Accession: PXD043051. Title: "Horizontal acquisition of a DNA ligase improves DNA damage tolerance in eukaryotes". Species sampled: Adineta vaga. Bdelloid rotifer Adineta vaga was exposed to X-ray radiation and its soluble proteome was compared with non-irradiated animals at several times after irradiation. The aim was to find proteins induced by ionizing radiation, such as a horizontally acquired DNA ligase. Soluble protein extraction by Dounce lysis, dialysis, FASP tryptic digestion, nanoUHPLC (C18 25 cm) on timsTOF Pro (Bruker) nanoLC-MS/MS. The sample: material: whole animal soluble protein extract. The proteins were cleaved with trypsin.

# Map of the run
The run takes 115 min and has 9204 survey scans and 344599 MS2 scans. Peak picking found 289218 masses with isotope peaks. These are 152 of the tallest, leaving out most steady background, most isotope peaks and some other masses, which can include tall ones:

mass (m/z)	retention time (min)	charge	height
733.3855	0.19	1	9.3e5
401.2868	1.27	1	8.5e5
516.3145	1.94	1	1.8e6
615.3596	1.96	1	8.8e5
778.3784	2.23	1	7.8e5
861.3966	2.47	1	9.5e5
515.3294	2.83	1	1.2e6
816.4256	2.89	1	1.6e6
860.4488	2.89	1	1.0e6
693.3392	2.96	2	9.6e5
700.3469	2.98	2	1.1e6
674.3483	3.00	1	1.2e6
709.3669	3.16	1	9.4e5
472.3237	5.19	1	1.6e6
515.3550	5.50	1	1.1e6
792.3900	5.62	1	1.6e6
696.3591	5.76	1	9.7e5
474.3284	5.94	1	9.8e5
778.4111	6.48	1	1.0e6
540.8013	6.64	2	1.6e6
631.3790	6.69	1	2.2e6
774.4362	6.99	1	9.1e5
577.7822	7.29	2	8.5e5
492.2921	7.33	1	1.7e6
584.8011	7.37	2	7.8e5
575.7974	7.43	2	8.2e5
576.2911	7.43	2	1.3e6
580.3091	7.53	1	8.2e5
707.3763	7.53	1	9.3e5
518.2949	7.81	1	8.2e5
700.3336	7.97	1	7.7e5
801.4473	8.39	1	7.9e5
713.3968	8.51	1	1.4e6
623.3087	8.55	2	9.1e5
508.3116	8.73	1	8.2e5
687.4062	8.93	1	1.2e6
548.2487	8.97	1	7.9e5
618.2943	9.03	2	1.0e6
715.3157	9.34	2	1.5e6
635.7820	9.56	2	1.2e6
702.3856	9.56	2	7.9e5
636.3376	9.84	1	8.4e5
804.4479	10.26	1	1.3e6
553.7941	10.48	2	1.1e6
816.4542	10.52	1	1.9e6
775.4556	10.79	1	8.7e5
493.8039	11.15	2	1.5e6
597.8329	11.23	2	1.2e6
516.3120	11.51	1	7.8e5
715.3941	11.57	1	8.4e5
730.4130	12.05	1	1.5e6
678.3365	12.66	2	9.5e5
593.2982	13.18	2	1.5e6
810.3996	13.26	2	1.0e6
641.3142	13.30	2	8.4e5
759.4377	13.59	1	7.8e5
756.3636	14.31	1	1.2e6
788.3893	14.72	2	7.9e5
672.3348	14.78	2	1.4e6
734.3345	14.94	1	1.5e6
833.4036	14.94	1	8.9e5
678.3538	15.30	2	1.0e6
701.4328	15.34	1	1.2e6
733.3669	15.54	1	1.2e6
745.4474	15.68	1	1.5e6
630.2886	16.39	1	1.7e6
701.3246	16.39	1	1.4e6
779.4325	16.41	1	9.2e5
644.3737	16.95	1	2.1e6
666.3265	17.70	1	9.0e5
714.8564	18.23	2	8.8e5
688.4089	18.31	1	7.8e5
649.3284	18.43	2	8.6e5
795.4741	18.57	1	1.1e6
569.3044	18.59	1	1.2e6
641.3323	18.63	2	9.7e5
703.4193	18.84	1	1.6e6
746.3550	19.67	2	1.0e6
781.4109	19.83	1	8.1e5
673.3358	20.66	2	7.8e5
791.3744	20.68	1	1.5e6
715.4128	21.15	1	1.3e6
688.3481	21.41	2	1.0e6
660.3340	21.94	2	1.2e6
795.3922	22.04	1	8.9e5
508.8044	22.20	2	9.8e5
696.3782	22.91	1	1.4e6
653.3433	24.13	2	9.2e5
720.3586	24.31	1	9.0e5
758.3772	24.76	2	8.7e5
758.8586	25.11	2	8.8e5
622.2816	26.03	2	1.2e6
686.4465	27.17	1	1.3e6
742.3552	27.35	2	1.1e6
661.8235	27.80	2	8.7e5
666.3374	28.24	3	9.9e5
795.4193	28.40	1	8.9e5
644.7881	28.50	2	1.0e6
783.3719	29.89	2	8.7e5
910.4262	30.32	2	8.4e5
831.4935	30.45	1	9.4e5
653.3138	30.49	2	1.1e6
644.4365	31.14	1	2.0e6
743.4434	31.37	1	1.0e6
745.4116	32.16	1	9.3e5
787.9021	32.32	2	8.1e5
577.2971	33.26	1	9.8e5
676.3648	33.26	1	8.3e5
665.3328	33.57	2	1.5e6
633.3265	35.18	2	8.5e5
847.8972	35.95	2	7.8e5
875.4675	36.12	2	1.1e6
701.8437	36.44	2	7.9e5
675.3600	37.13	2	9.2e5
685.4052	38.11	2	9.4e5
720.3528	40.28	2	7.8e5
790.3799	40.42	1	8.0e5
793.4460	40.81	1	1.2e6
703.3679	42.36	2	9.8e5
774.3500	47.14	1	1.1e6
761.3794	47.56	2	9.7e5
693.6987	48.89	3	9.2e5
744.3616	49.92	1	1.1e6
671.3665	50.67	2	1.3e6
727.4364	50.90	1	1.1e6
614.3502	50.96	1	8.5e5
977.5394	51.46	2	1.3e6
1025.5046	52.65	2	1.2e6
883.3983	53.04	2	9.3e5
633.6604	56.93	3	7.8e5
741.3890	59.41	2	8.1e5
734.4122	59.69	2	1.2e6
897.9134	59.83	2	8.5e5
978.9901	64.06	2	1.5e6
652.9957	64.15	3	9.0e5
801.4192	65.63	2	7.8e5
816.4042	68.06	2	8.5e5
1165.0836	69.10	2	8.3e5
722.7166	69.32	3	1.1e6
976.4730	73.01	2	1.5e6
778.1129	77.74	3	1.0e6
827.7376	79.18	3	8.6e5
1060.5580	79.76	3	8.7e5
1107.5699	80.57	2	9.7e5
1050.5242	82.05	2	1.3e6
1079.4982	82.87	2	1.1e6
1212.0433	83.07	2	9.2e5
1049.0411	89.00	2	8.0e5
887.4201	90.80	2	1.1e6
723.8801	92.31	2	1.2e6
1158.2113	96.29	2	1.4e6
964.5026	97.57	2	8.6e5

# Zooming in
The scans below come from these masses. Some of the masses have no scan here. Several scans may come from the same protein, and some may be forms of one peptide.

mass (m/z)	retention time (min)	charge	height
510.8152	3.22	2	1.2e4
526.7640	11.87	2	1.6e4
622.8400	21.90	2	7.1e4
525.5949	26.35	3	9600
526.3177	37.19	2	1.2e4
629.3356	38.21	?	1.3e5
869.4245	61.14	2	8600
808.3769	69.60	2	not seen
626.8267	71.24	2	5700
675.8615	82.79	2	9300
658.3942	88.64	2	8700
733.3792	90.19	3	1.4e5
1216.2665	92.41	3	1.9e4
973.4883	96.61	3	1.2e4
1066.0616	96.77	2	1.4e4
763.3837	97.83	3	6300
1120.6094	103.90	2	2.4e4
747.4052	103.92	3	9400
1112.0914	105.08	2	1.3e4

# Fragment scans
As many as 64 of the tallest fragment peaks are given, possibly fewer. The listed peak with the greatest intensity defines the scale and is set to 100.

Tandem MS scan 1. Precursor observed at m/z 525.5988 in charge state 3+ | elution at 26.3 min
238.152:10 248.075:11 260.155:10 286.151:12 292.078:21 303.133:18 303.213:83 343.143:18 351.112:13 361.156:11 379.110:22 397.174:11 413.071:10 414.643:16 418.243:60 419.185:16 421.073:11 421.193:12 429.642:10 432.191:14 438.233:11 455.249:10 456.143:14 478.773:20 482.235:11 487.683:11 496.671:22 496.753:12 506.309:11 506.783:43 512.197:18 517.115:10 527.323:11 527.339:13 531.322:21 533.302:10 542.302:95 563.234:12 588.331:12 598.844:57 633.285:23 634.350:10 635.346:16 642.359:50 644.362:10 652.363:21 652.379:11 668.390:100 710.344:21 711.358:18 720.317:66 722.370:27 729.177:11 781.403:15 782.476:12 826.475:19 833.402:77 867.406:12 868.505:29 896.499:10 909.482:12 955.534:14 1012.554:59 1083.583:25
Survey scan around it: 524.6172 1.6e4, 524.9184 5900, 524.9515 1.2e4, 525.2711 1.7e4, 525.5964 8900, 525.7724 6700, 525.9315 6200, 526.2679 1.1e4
Leading candidate: MC[+57.0215]SLAGSSIHIDKR (99%)
Source protein: Cap-specific mRNA (nucleoside-2'-O-)-methyltransferase (EDS130_LOCUS1709, A0A813NS67, Adineta ricciae)
Assignments: 292.078 is b2, 303.133 is int(AGSS), 303.213 is y2, 343.143 is int(C[+57.0215]SL-H2O), 351.112 is a3, 361.156 is int(C[+57.0215]SL), 379.110 is b3, 418.243 is y3, 432.191 is int(C[+57.0215]SLA), 506.783 is y9^2+, 531.322 is y4, 533.302 is y10-H2O^2+, 542.302 is y10^2+, 563.234 is b5, 598.844 is y11^2+, 642.359 is y12^2+, 668.390 is y5, 722.370 is y13^2+, 868.505 is y7, 955.534 is y8, 1012.554 is y9, 1083.583 is y10

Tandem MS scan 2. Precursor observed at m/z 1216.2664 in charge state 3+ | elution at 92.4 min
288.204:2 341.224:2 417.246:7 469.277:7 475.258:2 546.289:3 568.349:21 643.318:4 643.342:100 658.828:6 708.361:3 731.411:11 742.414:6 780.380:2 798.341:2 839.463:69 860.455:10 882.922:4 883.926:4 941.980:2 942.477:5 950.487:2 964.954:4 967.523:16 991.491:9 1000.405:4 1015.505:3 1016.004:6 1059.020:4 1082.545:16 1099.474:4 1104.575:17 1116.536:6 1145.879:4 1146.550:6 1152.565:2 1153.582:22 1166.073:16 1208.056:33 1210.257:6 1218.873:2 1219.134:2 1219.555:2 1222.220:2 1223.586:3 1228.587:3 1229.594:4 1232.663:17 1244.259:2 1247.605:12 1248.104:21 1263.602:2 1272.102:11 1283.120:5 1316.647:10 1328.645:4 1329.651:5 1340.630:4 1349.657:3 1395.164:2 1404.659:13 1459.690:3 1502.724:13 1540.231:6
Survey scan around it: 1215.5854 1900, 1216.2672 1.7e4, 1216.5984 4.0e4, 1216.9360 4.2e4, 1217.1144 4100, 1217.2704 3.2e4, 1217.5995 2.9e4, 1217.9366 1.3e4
Leading candidate: VLQQVYEMLKPGGEFYFSDVYADRS[-18.0106]VPEELR (75%) or VLQQVYEMLKPGGEFYFSDVYAD[-18.0106]RSVPEELR (10%)
Same sequence; the site is what is uncertain.
Source protein: Arsenite methyltransferase (IZO911_LOCUS28165, A0A814VNU6, Adineta steineri)
Assignments for the first candidate: 288.204 is y2, 341.224 is b3, 417.246 is y3, 469.277 is b4, 475.258 is y8-H2O^2+, 546.289 is y4, 568.349 is b5, 643.342 is y5, 658.828 is y11^2+, 708.361 is y12^2+, 731.411 is b6, 742.414 is y6, 860.455 is b7, 882.922 is y15^2+, 941.980 is b16^2+, 950.487 is y8-NH3, 967.523 is y8, 991.491 is b8, 1015.505 is b17^2+, 1016.004 is b17^2+ 13C, 1059.020 is b18^2+, 1082.545 is y9, 1104.575 is b9, 1116.536 is b19^2+, 1153.582 is y10, 1166.073 is b20^2+, 1208.056 is y21^2+, 1210.257 is prec-H2O^3+, 1232.663 is b10, 1247.605 is b21^2+, 1248.104 is b21^2+ 13C, 1263.602 is y22-NH3^2+, 1272.102 is y22^2+, 1283.120 is b22^2+, 1316.647 is y11, 1328.645 is y23^2+, 1340.630 is b23^2+, 1502.724 is b26^2+, 1540.231 is y26^2+

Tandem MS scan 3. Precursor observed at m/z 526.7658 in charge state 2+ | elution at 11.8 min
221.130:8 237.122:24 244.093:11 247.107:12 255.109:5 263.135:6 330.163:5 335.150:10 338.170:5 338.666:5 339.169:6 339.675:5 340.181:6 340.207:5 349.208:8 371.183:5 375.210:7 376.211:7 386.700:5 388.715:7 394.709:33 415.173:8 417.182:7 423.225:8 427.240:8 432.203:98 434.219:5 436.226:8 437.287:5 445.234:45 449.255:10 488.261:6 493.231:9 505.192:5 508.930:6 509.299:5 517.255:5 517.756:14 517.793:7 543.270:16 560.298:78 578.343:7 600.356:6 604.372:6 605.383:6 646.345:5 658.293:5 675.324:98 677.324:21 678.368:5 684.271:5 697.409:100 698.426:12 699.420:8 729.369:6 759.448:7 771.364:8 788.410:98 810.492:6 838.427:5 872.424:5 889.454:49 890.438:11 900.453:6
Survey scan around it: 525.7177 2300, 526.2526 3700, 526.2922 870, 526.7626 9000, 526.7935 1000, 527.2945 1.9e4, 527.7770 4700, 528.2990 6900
Leading candidate: YTIDKPC[+57.0215]R (99%)
Source protein: Uncharacterized protein (EDS130_LOCUS10886, A0A816B5H8, Adineta ricciae)
Assignments: 237.122 is a2, 247.107 is b2-H2O, 335.150 is y2, 338.170 is y5^2+, 394.709 is y6^2+, 415.173 is y3-NH3, 432.203 is y3, 436.226 is y7-H2O^2+, 445.234 is y7^2+, 493.231 is b4, 517.756 is prec-H2O^2+, 543.270 is y4-NH3, 560.298 is y4, 658.293 is y5-NH3, 675.324 is y5, 788.410 is y6, 872.424 is y7-NH3, 889.454 is y7

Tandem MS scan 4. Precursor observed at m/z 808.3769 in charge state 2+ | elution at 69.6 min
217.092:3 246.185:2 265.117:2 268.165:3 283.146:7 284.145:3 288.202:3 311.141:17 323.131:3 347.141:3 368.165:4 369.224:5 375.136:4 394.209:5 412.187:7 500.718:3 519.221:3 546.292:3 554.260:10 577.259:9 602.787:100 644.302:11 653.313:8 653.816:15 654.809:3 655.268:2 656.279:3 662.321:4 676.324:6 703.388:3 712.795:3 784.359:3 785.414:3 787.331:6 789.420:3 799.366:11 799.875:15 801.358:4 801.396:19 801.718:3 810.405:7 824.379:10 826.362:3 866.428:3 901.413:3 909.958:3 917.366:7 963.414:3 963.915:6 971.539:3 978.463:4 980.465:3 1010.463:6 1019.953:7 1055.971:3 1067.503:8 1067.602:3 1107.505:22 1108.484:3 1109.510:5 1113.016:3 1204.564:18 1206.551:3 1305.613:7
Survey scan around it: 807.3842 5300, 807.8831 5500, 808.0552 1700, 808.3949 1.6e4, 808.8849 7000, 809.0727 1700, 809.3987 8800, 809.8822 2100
Leading candidate: FYTPPWYDEELR (99%)
Source protein: Uncharacterized protein (XAT740_LOCUS36986, A0A815PRK9, Adineta ricciae)
Assignments: 265.117 is int(YT), 283.146 is a2, 288.202 is y2, 311.141 is b2, 412.187 is b3, 546.292 is y4, 554.260 is y8^2+, 602.787 is y9^2+, 644.302 is y10-H2O^2+, 653.313 is y10^2+, 799.366 is prec-H2O^2+, 799.875 is prec-NH3^2+, 824.379 is y6, 1010.463 is y7, 1107.505 is y8, 1204.564 is y9, 1305.613 is y10

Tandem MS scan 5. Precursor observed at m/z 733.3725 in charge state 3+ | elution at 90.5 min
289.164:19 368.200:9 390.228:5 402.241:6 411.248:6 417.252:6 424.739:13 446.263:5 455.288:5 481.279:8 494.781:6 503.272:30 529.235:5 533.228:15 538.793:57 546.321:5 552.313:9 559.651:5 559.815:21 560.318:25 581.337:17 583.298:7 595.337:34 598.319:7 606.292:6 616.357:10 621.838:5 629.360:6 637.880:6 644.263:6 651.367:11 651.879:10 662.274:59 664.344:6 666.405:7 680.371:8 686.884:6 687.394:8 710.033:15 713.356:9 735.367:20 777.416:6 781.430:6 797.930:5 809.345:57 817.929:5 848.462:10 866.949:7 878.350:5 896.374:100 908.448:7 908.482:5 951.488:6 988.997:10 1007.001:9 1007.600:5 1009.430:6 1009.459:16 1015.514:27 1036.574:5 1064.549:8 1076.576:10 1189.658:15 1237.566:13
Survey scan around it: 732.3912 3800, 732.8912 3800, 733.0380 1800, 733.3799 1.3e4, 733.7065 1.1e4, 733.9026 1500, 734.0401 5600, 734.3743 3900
Leading candidate: FLMEC[+57.0215]QSLLDETTSVRIR (60%)
Source protein: Uncharacterized protein (JYZ213_LOCUS28478, A0A814YJ03, Adineta steineri), if the peptide is right
Assignments: 481.279 is y8^2+, 538.793 is y9^2+, 595.337 is y10^2+, 651.879 is y11^2+, 686.884 is y12-NH3^2+, 809.345 is b6, 878.350 is b7-H2O, 896.374 is b7, 1009.459 is b8, 1076.576 is y9, 1189.658 is y10, 1237.566 is b10

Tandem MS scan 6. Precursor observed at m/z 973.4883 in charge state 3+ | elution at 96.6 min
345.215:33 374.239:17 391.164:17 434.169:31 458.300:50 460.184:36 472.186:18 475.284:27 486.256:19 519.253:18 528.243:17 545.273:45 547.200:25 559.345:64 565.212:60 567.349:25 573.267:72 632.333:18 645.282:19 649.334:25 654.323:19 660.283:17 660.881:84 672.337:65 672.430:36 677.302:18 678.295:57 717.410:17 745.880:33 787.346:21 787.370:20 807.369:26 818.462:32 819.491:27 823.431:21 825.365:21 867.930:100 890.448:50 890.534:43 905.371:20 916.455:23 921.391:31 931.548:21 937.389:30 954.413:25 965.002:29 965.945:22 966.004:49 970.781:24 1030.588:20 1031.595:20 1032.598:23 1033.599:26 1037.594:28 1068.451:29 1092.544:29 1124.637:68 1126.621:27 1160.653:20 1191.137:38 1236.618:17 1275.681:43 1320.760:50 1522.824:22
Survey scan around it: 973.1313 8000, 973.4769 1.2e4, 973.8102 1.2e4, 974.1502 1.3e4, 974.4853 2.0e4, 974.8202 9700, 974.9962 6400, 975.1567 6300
Leading candidate: no confident match

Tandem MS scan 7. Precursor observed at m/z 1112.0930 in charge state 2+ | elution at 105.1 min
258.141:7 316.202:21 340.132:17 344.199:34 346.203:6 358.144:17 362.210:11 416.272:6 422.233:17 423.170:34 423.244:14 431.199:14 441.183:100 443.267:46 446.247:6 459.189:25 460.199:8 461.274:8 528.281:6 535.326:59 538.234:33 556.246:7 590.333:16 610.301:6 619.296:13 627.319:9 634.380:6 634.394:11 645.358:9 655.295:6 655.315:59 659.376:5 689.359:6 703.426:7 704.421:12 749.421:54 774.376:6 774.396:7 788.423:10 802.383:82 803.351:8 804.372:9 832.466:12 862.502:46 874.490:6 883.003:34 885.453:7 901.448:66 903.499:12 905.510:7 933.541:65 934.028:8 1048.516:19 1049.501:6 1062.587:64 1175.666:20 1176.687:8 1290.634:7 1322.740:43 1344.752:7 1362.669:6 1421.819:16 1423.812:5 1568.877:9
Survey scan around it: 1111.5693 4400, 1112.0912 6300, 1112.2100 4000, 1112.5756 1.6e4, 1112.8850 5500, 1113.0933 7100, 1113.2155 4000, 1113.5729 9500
Leading candidate: C[+39.9949]ITTPVFVFLEAIDVLFQK (70%)
Source protein: RING-type domain-containing protein (IZO911_LOCUS33932, A0A815DKQ8, Adineta steineri), if the peptide is right
Assignments: 258.141 is y2-NH3, 340.132 is b3-H2O, 344.199 is int(PVF), 358.144 is b3, 431.199 is a4, 441.183 is b4-H2O, 443.267 is int(PVFV), 459.189 is b4, 535.326 is y4, 538.234 is b5-H2O, 556.246 is b5, 590.333 is int(PVFVF), 627.319 is a6, 634.394 is y5, 655.315 is b6, 749.421 is y6, 802.383 is b7, 862.502 is y7, 874.490 is y15-NH3^2+, 883.003 is y15^2+, 901.448 is b8, 933.541 is y8, 1048.516 is b9, 1062.587 is y9, 1175.666 is y10, 1290.634 is b11, 1322.740 is y11, 1421.819 is y12, 1568.877 is y13

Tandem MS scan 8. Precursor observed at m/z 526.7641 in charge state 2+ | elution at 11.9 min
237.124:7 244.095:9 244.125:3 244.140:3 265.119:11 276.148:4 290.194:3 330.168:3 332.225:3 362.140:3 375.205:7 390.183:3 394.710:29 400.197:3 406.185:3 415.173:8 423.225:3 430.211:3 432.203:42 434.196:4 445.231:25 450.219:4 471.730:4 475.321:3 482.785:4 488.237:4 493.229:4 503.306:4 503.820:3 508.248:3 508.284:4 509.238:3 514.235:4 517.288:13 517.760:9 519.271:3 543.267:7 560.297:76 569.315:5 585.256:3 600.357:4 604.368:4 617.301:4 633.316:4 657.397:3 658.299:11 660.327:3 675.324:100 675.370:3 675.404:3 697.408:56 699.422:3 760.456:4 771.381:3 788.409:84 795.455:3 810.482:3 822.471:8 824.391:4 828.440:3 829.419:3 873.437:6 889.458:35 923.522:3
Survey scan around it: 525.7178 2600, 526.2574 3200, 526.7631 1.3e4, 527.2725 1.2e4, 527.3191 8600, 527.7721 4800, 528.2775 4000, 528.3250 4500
The same precursor as scan 3 and at about the same time. Recurring here: that scan's b4, y3, y4, y5, y6, y6^2+, y7 and y7^2+.
Leading candidate: YTIDKPC[+57.0215]R (99%)
Source protein: Uncharacterized protein (EDS130_LOCUS10886, A0A816B5H8, Adineta ricciae)
Assignments: 237.124 is a2, 265.119 is b2, 330.168 is int(TID), 394.710 is y6^2+, 415.173 is y3-NH3, 432.203 is y3, 445.231 is y7^2+, 493.229 is b4, 517.760 is prec-H2O^2+, 543.267 is y4-NH3, 560.297 is y4, 658.299 is y5-NH3, 675.324 is y5, 771.381 is y6-NH3, 788.409 is y6, 889.458 is y7

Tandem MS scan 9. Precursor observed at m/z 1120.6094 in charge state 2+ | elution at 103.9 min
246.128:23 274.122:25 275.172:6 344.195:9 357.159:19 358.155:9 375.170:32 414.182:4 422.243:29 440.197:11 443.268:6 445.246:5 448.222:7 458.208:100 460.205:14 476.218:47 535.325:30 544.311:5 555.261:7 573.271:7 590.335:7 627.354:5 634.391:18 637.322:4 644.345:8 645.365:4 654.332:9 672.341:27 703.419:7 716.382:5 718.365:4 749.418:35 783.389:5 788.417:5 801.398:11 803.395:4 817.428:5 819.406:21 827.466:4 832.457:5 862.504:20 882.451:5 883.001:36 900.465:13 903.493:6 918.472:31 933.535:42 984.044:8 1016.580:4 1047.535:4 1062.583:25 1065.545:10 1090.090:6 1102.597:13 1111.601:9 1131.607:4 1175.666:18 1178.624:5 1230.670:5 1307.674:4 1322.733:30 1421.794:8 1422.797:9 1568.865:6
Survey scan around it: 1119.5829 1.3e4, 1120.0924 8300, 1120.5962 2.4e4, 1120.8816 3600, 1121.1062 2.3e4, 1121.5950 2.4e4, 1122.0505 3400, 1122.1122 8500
Leading candidate: C[+57.0215]ITTPVFVFLEAIDVLFQK (99%)
Source protein: RING-type domain-containing protein (IZO911_LOCUS33932, A0A815DKQ8, Adineta steineri)
Assignments: 246.128 is a2, 274.122 is b2, 275.172 is y2, 344.195 is int(PVF), 357.159 is b3-H2O, 375.170 is b3, 422.243 is y3, 443.268 is int(PVFV), 445.246 is int(TPVF), 448.222 is a4, 458.208 is b4-H2O, 476.218 is b4, 535.325 is y4, 555.261 is b5-H2O, 573.271 is b5, 590.335 is int(PVFVF), 634.391 is y5, 644.345 is a6, 654.332 is b6-H2O, 672.341 is b6, 703.419 is int(PVFVFL), 749.418 is y6, 801.398 is b7-H2O, 819.406 is b7, 862.504 is y7, 883.001 is y15^2+, 900.465 is b8-H2O, 918.472 is b8, 933.535 is y8, 984.044 is y17^2+, 1047.535 is b9-H2O, 1062.583 is y9, 1065.545 is b9, 1111.601 is prec-H2O^2+, 1175.666 is y10, 1178.624 is b10, 1307.674 is b11, 1322.733 is y11, 1421.794 is y12, 1422.797 is y12 13C, 1568.865 is y13

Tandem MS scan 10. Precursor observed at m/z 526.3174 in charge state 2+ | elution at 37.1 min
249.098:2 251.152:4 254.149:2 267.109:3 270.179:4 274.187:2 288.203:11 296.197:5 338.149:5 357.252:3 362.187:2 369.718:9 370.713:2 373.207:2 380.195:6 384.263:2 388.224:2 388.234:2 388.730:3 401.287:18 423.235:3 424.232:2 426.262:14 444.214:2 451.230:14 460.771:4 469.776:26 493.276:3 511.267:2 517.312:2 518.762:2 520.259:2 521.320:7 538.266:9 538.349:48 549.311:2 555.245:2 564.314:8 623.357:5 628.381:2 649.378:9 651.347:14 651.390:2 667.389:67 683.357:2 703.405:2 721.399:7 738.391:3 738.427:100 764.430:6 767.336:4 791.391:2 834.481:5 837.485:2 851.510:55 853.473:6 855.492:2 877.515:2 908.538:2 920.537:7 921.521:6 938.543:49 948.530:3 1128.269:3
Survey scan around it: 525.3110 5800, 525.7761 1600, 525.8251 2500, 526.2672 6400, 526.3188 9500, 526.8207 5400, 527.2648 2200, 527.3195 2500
Leading candidate: HLEALSILR (70%) or LHEALSILR (15%)
The order of two neighbouring residues is in doubt.
Source protein: Uncharacterized protein (IZO911_LOCUS24235, A0A819RMJ1, Adineta steineri), if the peptide is right
Assignments for the first candidate: 251.152 is b2, 288.203 is y2, 362.187 is b3-H2O, 380.195 is b3, 384.263 is y3-NH3, 401.287 is y3, 423.235 is a4, 451.230 is b4, 517.312 is prec-H2O^2+, 564.314 is b5, 651.347 is b6, 764.430 is b7, 877.515 is b8

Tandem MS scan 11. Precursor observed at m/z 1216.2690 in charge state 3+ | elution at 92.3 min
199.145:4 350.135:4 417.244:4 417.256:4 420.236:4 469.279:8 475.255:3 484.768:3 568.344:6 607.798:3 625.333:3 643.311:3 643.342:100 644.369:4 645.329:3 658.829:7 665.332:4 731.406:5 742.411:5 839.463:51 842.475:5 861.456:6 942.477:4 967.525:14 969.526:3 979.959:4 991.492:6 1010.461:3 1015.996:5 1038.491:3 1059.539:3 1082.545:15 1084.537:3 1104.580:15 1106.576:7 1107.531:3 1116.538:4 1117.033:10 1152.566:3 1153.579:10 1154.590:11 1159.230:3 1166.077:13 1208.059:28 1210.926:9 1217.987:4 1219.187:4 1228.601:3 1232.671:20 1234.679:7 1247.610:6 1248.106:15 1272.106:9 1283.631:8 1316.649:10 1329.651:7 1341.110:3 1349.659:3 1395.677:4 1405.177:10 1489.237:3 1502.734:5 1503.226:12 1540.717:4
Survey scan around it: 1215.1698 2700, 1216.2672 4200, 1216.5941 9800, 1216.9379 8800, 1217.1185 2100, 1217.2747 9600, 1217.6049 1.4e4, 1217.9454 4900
Leading candidate: VLQQVYEMLKPGGEFYFSDVYADRS[-18.0106]VPEELR (35%) or VLQQVYEMLKPGGEFYFSDVYAD[-18.0106]RSVPEELR (5%)
Same sequence; the site is what is uncertain.
Source protein: Arsenite methyltransferase (IZO911_LOCUS28165, A0A814VNU6, Adineta steineri), if the peptide is right
Assignments for the first candidate: 350.135 is int(FSD), 417.244 is y3, 469.279 is b4, 475.255 is y8-H2O^2+, 568.344 is b5, 625.333 is y5-H2O, 643.342 is y5, 658.829 is y11^2+, 731.406 is b6, 742.411 is y6, 967.525 is y8, 991.492 is b8, 1082.545 is y9, 1104.580 is b9, 1107.531 is b19-H2O^2+, 1116.538 is b19^2+, 1153.579 is y10, 1154.590 is y10 13C, 1166.077 is b20^2+, 1208.059 is y21^2+, 1232.671 is b10, 1247.610 is b21^2+, 1248.106 is b21^2+ 13C, 1272.106 is y22^2+, 1316.649 is y11, 1502.734 is b26^2+, 1503.226 is b26^2+ 13C

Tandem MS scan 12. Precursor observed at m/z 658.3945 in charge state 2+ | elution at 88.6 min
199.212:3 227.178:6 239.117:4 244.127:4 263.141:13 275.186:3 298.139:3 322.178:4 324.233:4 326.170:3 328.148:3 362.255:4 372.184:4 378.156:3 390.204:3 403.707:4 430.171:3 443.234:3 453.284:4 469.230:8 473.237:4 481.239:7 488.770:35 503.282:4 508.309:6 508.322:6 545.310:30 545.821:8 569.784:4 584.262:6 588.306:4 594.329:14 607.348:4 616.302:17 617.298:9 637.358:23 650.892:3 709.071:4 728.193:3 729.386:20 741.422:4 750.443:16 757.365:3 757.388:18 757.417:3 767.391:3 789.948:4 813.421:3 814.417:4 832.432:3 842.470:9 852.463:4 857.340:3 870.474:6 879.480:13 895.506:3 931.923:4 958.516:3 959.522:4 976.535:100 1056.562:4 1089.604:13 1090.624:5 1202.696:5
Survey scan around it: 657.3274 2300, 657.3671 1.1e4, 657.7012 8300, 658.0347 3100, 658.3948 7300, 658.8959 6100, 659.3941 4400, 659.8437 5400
Leading candidate: LLLPEIEFLTK (99%)
Source protein: Cap-specific mRNA (nucleoside-2'-O-)-methyltransferase (EDS130_LOCUS1709, A0A813NS67, Adineta ricciae)
Assignments: 227.178 is b2, 390.204 is int(IEF), 469.230 is int(PEIE), 488.770 is y8^2+, 503.282 is int(IEFL), 508.309 is y4, 545.310 is y9^2+, 637.358 is y5, 750.443 is y6, 879.480 is y7, 958.516 is y8-H2O, 959.522 is y8-NH3, 976.535 is y8, 1089.604 is y9, 1202.696 is y10

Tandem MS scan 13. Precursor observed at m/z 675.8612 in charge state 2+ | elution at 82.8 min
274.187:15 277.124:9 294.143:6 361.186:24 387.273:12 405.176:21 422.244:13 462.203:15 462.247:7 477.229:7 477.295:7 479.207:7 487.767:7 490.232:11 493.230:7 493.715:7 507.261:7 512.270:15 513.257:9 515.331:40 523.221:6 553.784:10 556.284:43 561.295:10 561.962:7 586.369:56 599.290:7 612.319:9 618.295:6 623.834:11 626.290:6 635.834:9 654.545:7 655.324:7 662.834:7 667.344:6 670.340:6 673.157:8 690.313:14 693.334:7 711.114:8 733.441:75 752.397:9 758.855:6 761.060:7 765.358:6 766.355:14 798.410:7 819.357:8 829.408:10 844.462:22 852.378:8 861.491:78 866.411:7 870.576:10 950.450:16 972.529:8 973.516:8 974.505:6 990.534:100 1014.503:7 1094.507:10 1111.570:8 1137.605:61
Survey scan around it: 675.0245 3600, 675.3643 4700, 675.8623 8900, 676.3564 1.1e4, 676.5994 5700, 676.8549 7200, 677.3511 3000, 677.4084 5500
Leading candidate: NVFEQFAQLVR (99%)
Source protein: Selenoprotein T (EDS130_LOCUS28829, A0A815B472, Adineta ricciae)
Assignments: 274.187 is y2, 361.186 is b3, 387.273 is y3, 405.176 is int(FEQ), 490.232 is b4, 515.331 is y4, 586.369 is y5, 618.295 is b5, 667.344 is prec-NH3^2+, 733.441 is y6, 765.358 is b6, 819.357 is b7-NH3, 844.462 is y7-NH3, 861.491 is y7, 972.529 is y8-H2O, 973.516 is y8-NH3, 990.534 is y8, 1137.605 is y9

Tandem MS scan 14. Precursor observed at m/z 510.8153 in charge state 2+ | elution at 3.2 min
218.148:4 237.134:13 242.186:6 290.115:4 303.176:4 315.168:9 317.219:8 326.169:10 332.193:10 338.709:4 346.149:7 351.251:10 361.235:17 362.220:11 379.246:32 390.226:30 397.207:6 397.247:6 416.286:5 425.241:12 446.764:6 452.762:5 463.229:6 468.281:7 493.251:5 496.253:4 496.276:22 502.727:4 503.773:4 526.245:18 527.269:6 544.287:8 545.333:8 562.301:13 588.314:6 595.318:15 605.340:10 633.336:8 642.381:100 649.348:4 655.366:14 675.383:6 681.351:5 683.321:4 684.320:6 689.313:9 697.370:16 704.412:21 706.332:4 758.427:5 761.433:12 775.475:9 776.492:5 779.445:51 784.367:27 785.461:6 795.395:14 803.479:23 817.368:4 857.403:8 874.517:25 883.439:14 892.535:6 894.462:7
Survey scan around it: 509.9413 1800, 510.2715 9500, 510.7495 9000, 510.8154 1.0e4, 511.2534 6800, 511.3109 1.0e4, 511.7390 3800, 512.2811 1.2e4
Leading candidate: KIHPDVIAK (95%) or KIHPDIVAK (5%)
The order of two neighbouring residues is in doubt.
Source protein: Arsenite methyltransferase (IZO911_LOCUS28165, A0A814VNU6, Adineta steineri)
Assignments for the first candidate: 218.148 is y2, 242.186 is b2, 351.251 is a3, 361.235 is b3-H2O, 362.220 is b3-NH3, 379.246 is b3, 390.226 is y7^2+, 425.241 is int(PDVI), 446.764 is y8^2+, 463.229 is int(IHPD), 496.276 is int(PDVIA), 545.333 is y5, 642.381 is y6, 761.433 is y7-H2O, 779.445 is y7, 785.461 is b7-H2O, 803.479 is b7, 874.517 is b8, 892.535 is y8

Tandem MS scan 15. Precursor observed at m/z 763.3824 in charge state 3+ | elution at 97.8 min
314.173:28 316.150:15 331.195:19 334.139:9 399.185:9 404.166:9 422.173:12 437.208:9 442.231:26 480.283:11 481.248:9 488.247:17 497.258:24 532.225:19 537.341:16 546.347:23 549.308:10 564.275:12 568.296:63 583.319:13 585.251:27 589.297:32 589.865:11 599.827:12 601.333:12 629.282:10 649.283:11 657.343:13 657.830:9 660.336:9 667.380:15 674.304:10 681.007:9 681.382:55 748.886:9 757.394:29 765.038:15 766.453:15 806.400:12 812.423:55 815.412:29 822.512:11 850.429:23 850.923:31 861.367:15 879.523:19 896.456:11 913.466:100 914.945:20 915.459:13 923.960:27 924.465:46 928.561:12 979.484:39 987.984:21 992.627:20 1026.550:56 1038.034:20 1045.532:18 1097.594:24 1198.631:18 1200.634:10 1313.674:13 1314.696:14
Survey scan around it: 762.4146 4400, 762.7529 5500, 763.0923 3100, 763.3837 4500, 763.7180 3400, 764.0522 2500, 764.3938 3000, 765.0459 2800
Leading candidate: DVVQFADSIDTALTMIANAHR (99%)
Source protein: Uncharacterized protein (XAT740_LOCUS36986, A0A815PRK9, Adineta ricciae)
Assignments: 314.173 is b3, 316.150 is int(DSI), 334.139 is int(FAD), 442.231 is b4, 497.258 is y4, 549.308 is y10^2+, 568.296 is y5, 589.297 is b5, 599.827 is y11^2+, 657.343 is y12^2+, 660.336 is b6, 681.382 is y6, 748.886 is y14-NH3^2+, 757.394 is y14^2+, 806.400 is y15-NH3^2+, 812.423 is y7, 850.429 is y16^2+, 850.923 is y16^2+ 13C, 896.456 is y8-NH3, 913.466 is y8, 914.945 is y17-H2O^2+, 915.459 is y17-NH3^2+, 923.960 is y17^2+, 924.465 is y17^2+ 13C, 979.484 is y18-NH3^2+, 987.984 is y18^2+, 1026.550 is y9, 1097.594 is y10, 1198.631 is y11, 1313.674 is y12

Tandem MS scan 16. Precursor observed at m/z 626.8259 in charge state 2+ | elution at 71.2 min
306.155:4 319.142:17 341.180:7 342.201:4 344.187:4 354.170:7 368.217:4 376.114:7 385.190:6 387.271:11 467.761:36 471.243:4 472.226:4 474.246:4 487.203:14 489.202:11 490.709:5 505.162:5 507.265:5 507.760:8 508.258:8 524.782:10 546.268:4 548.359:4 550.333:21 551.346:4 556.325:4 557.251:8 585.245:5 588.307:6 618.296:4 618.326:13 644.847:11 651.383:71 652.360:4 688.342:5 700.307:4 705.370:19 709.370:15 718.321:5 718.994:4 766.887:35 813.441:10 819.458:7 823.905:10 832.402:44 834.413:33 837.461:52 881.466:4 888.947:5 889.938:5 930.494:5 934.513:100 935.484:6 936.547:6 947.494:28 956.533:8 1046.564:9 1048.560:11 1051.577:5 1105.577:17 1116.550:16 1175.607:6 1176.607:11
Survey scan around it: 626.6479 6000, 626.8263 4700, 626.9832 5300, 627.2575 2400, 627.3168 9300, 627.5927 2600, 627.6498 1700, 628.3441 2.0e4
Leading candidate: FGNPWTYVLR (99%)
Source protein: Uncharacterized protein (XAT740_LOCUS36986, A0A815PRK9, Adineta ricciae)
Assignments: 319.142 is b3, 387.271 is y3, 467.761 is y7^2+, 524.782 is y8^2+, 550.333 is y4, 585.245 is b5-NH3, 651.383 is y5, 819.458 is y6-H2O, 837.461 is y6, 934.513 is y7, 1048.560 is y8, 1105.577 is y9

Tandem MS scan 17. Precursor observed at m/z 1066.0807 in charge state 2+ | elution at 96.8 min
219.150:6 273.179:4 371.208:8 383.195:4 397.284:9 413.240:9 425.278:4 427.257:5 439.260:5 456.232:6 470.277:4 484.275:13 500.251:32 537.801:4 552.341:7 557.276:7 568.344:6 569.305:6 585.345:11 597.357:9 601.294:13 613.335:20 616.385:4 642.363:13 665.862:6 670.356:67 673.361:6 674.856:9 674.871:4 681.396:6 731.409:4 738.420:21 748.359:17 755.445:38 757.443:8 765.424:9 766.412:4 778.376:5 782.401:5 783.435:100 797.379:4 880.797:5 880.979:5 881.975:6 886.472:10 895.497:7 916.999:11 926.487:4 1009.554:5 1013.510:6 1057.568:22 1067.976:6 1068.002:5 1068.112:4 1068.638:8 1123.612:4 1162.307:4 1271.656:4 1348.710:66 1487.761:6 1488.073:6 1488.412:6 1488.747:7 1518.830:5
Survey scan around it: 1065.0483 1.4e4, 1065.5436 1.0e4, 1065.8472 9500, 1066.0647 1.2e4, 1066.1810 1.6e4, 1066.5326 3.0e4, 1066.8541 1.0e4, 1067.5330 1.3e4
Leading candidate: WIAELGLPGALDLTYEITR (45%) or WIAELGLPGALDLTYELTR (45%)
The sequence fits with Ile and with Leu.
Source protein: Uncharacterized protein (XAT740_LOCUS36986, A0A815PRK9, Adineta ricciae)
Assignments for the first candidate: 371.208 is b3, 413.240 is int(ELGL), 427.257 is int(IAEL), 500.251 is b4, 613.335 is b5, 642.363 is a6, 665.862 is y12-H2O^2+, 670.356 is b6, 674.856 is y12^2+, 731.409 is y13^2+, 755.445 is a7, 765.424 is b7-H2O, 782.401 is y6, 783.435 is b7, 880.979 is y16^2+, 895.497 is y7, 1057.568 is prec-NH3^2+, 1123.612 is y9, 1348.710 is y12, 1518.830 is y14

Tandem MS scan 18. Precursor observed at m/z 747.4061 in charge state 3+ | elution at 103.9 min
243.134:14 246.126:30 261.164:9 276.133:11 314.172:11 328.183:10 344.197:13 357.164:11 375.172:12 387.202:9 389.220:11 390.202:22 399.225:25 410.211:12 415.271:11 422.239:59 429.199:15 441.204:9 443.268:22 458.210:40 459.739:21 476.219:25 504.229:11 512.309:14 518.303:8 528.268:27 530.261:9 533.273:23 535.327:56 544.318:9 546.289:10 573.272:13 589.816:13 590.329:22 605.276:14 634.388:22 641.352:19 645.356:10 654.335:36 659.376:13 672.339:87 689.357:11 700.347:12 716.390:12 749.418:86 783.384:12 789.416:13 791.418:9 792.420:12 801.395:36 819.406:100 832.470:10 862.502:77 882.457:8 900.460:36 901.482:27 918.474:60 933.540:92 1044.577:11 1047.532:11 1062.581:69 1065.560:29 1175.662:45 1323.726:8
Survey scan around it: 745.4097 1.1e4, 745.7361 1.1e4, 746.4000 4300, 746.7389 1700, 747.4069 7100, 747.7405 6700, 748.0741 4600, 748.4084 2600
The same neutral mass as scan 9, in a different charge state and at about the same time. Recurring here: scan 9's y3, y4, y5, y6, y7, y8, y9 and y10.
Leading candidate: C[+57.0215]ITTPVFVFLEAIDVLFQK (99%)
Source protein: RING-type domain-containing protein (IZO911_LOCUS33932, A0A815DKQ8, Adineta steineri)
Assignments: 243.134 is int(LE), 246.126 is a2, 276.133 is int(FQ), 314.172 is int(LEA), 344.197 is int(PVF), 357.164 is b3-H2O, 375.172 is b3, 389.220 is int(LFQ), 390.202 is int(FLE), 399.225 is int(TTPV), 422.239 is y3, 429.199 is int(EAID), 443.268 is int(PVFV), 458.210 is b4-H2O, 476.219 is b4, 518.303 is y4-NH3, 535.327 is y4, 573.272 is b5, 590.329 is int(PVFVF), 634.388 is y5, 654.335 is b6-H2O, 672.339 is b6, 749.418 is y6, 801.395 is b7-H2O, 819.406 is b7, 862.502 is y7, 900.460 is b8-H2O, 918.474 is b8, 933.540 is y8, 1044.577 is y9-H2O, 1047.532 is b9-H2O, 1062.581 is y9, 1175.662 is y10

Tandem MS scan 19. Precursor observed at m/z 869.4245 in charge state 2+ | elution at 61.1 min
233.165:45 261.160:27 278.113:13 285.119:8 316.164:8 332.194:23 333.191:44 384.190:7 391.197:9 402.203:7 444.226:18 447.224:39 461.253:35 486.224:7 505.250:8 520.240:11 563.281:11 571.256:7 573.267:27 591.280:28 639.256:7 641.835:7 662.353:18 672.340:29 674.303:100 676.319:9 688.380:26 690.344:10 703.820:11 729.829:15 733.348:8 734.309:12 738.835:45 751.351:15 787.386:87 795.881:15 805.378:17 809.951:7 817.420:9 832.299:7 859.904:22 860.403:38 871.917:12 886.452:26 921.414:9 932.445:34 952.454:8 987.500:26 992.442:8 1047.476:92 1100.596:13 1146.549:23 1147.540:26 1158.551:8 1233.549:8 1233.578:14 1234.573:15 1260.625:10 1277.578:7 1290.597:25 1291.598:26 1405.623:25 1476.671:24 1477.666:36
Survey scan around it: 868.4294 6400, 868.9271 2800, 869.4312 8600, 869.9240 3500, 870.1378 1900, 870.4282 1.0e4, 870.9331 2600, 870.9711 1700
Leading candidate: YNLSC[+57.0215]ITVLPNC[+57.0215]QR (99%)
Source protein: histone acetyltransferase (EDS130_LOCUS10237, A0A814A801, Adineta ricciae)
Assignments: 278.113 is b2, 391.197 is b3, 674.303 is y5, 733.348 is b6-H2O, 734.309 is b6-NH3, 751.351 is b6, 787.386 is y6, 860.403 is prec-H2O^2+, 886.452 is y7, 987.500 is y8, 1100.596 is y9, 1260.625 is y10

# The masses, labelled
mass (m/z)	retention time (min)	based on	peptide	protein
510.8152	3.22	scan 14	KIHPDVIAK	Arsenite methyltransferase (A0A814VNU6)
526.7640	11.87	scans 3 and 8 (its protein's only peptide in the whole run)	YTIDKPC[+57.0215]R	Uncharacterized protein (A0A816B5H8) (rests on one peptide)
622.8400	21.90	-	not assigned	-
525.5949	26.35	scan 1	MC[+57.0215]SLAGSSIHIDKR	Cap-specific mRNA (nucleoside-2'-O-)-methyltransferase (A0A813NS67)
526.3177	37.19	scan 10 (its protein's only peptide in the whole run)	HLEALSILR (uncertain)	Uncharacterized protein (A0A819RMJ1), if the peptide is right (rests on one peptide)
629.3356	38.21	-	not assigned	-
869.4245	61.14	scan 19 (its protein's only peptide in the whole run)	YNLSC[+57.0215]ITVLPNC[+57.0215]QR	histone acetyltransferase (A0A814A801) (rests on one peptide)
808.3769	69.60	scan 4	FYTPPWYDEELR	Uncharacterized protein (A0A815PRK9)
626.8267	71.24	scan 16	FGNPWTYVLR	Uncharacterized protein (A0A815PRK9)
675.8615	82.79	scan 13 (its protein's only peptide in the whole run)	NVFEQFAQLVR	Selenoprotein T (A0A815B472) (rests on one peptide)
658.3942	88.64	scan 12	LLLPEIEFLTK	Cap-specific mRNA (nucleoside-2'-O-)-methyltransferase (A0A813NS67)
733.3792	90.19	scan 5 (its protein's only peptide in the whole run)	FLMEC[+57.0215]QSLLDETTSVRIR (uncertain)	Uncharacterized protein (A0A814YJ03), if the peptide is right (rests on one peptide)
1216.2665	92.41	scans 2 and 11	VLQQVYEMLKPGGEFYFSDVYADRS[-18.0106]VPEELR (site uncertain)	Arsenite methyltransferase (A0A814VNU6)
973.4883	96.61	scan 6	not assigned	-
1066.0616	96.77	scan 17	WIAELGLPGALDLTYEITR (I or L uncertain)	Uncharacterized protein (A0A815PRK9)
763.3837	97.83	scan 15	DVVQFADSIDTALTMIANAHR	Uncharacterized protein (A0A815PRK9)
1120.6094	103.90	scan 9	C[+57.0215]ITTPVFVFLEAIDVLFQK	RING-type domain-containing protein (A0A815DKQ8)
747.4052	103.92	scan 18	C[+57.0215]ITTPVFVFLEAIDVLFQK	RING-type domain-containing protein (A0A815DKQ8)
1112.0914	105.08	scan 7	C[+39.9949]ITTPVFVFLEAIDVLFQK (uncertain)	RING-type domain-containing protein (A0A815DKQ8), if the peptide is right

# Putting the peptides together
- Scans 1 and 12: 2 peptides of Cap-specific mRNA (nucleoside-2'-O-)-methyltransferase (EDS130_LOCUS1709, A0A813NS67, Adineta ricciae). These scans cover residues 229-242 and 457-467 of its 728 residues.
- Scans 2 and 14: 2 peptides of Arsenite methyltransferase (IZO911_LOCUS28165, A0A814VNU6, Adineta steineri). These scans cover residues 309-317 and 428-458 of its 509 residues. Scan 11 may belong here too.
- Scans 4, 15, 16 and 17: 4 peptides of Uncharacterized protein (XAT740_LOCUS36986, A0A815PRK9, Adineta ricciae). These scans cover residues 547-577 and 707-737 of its 884 residues.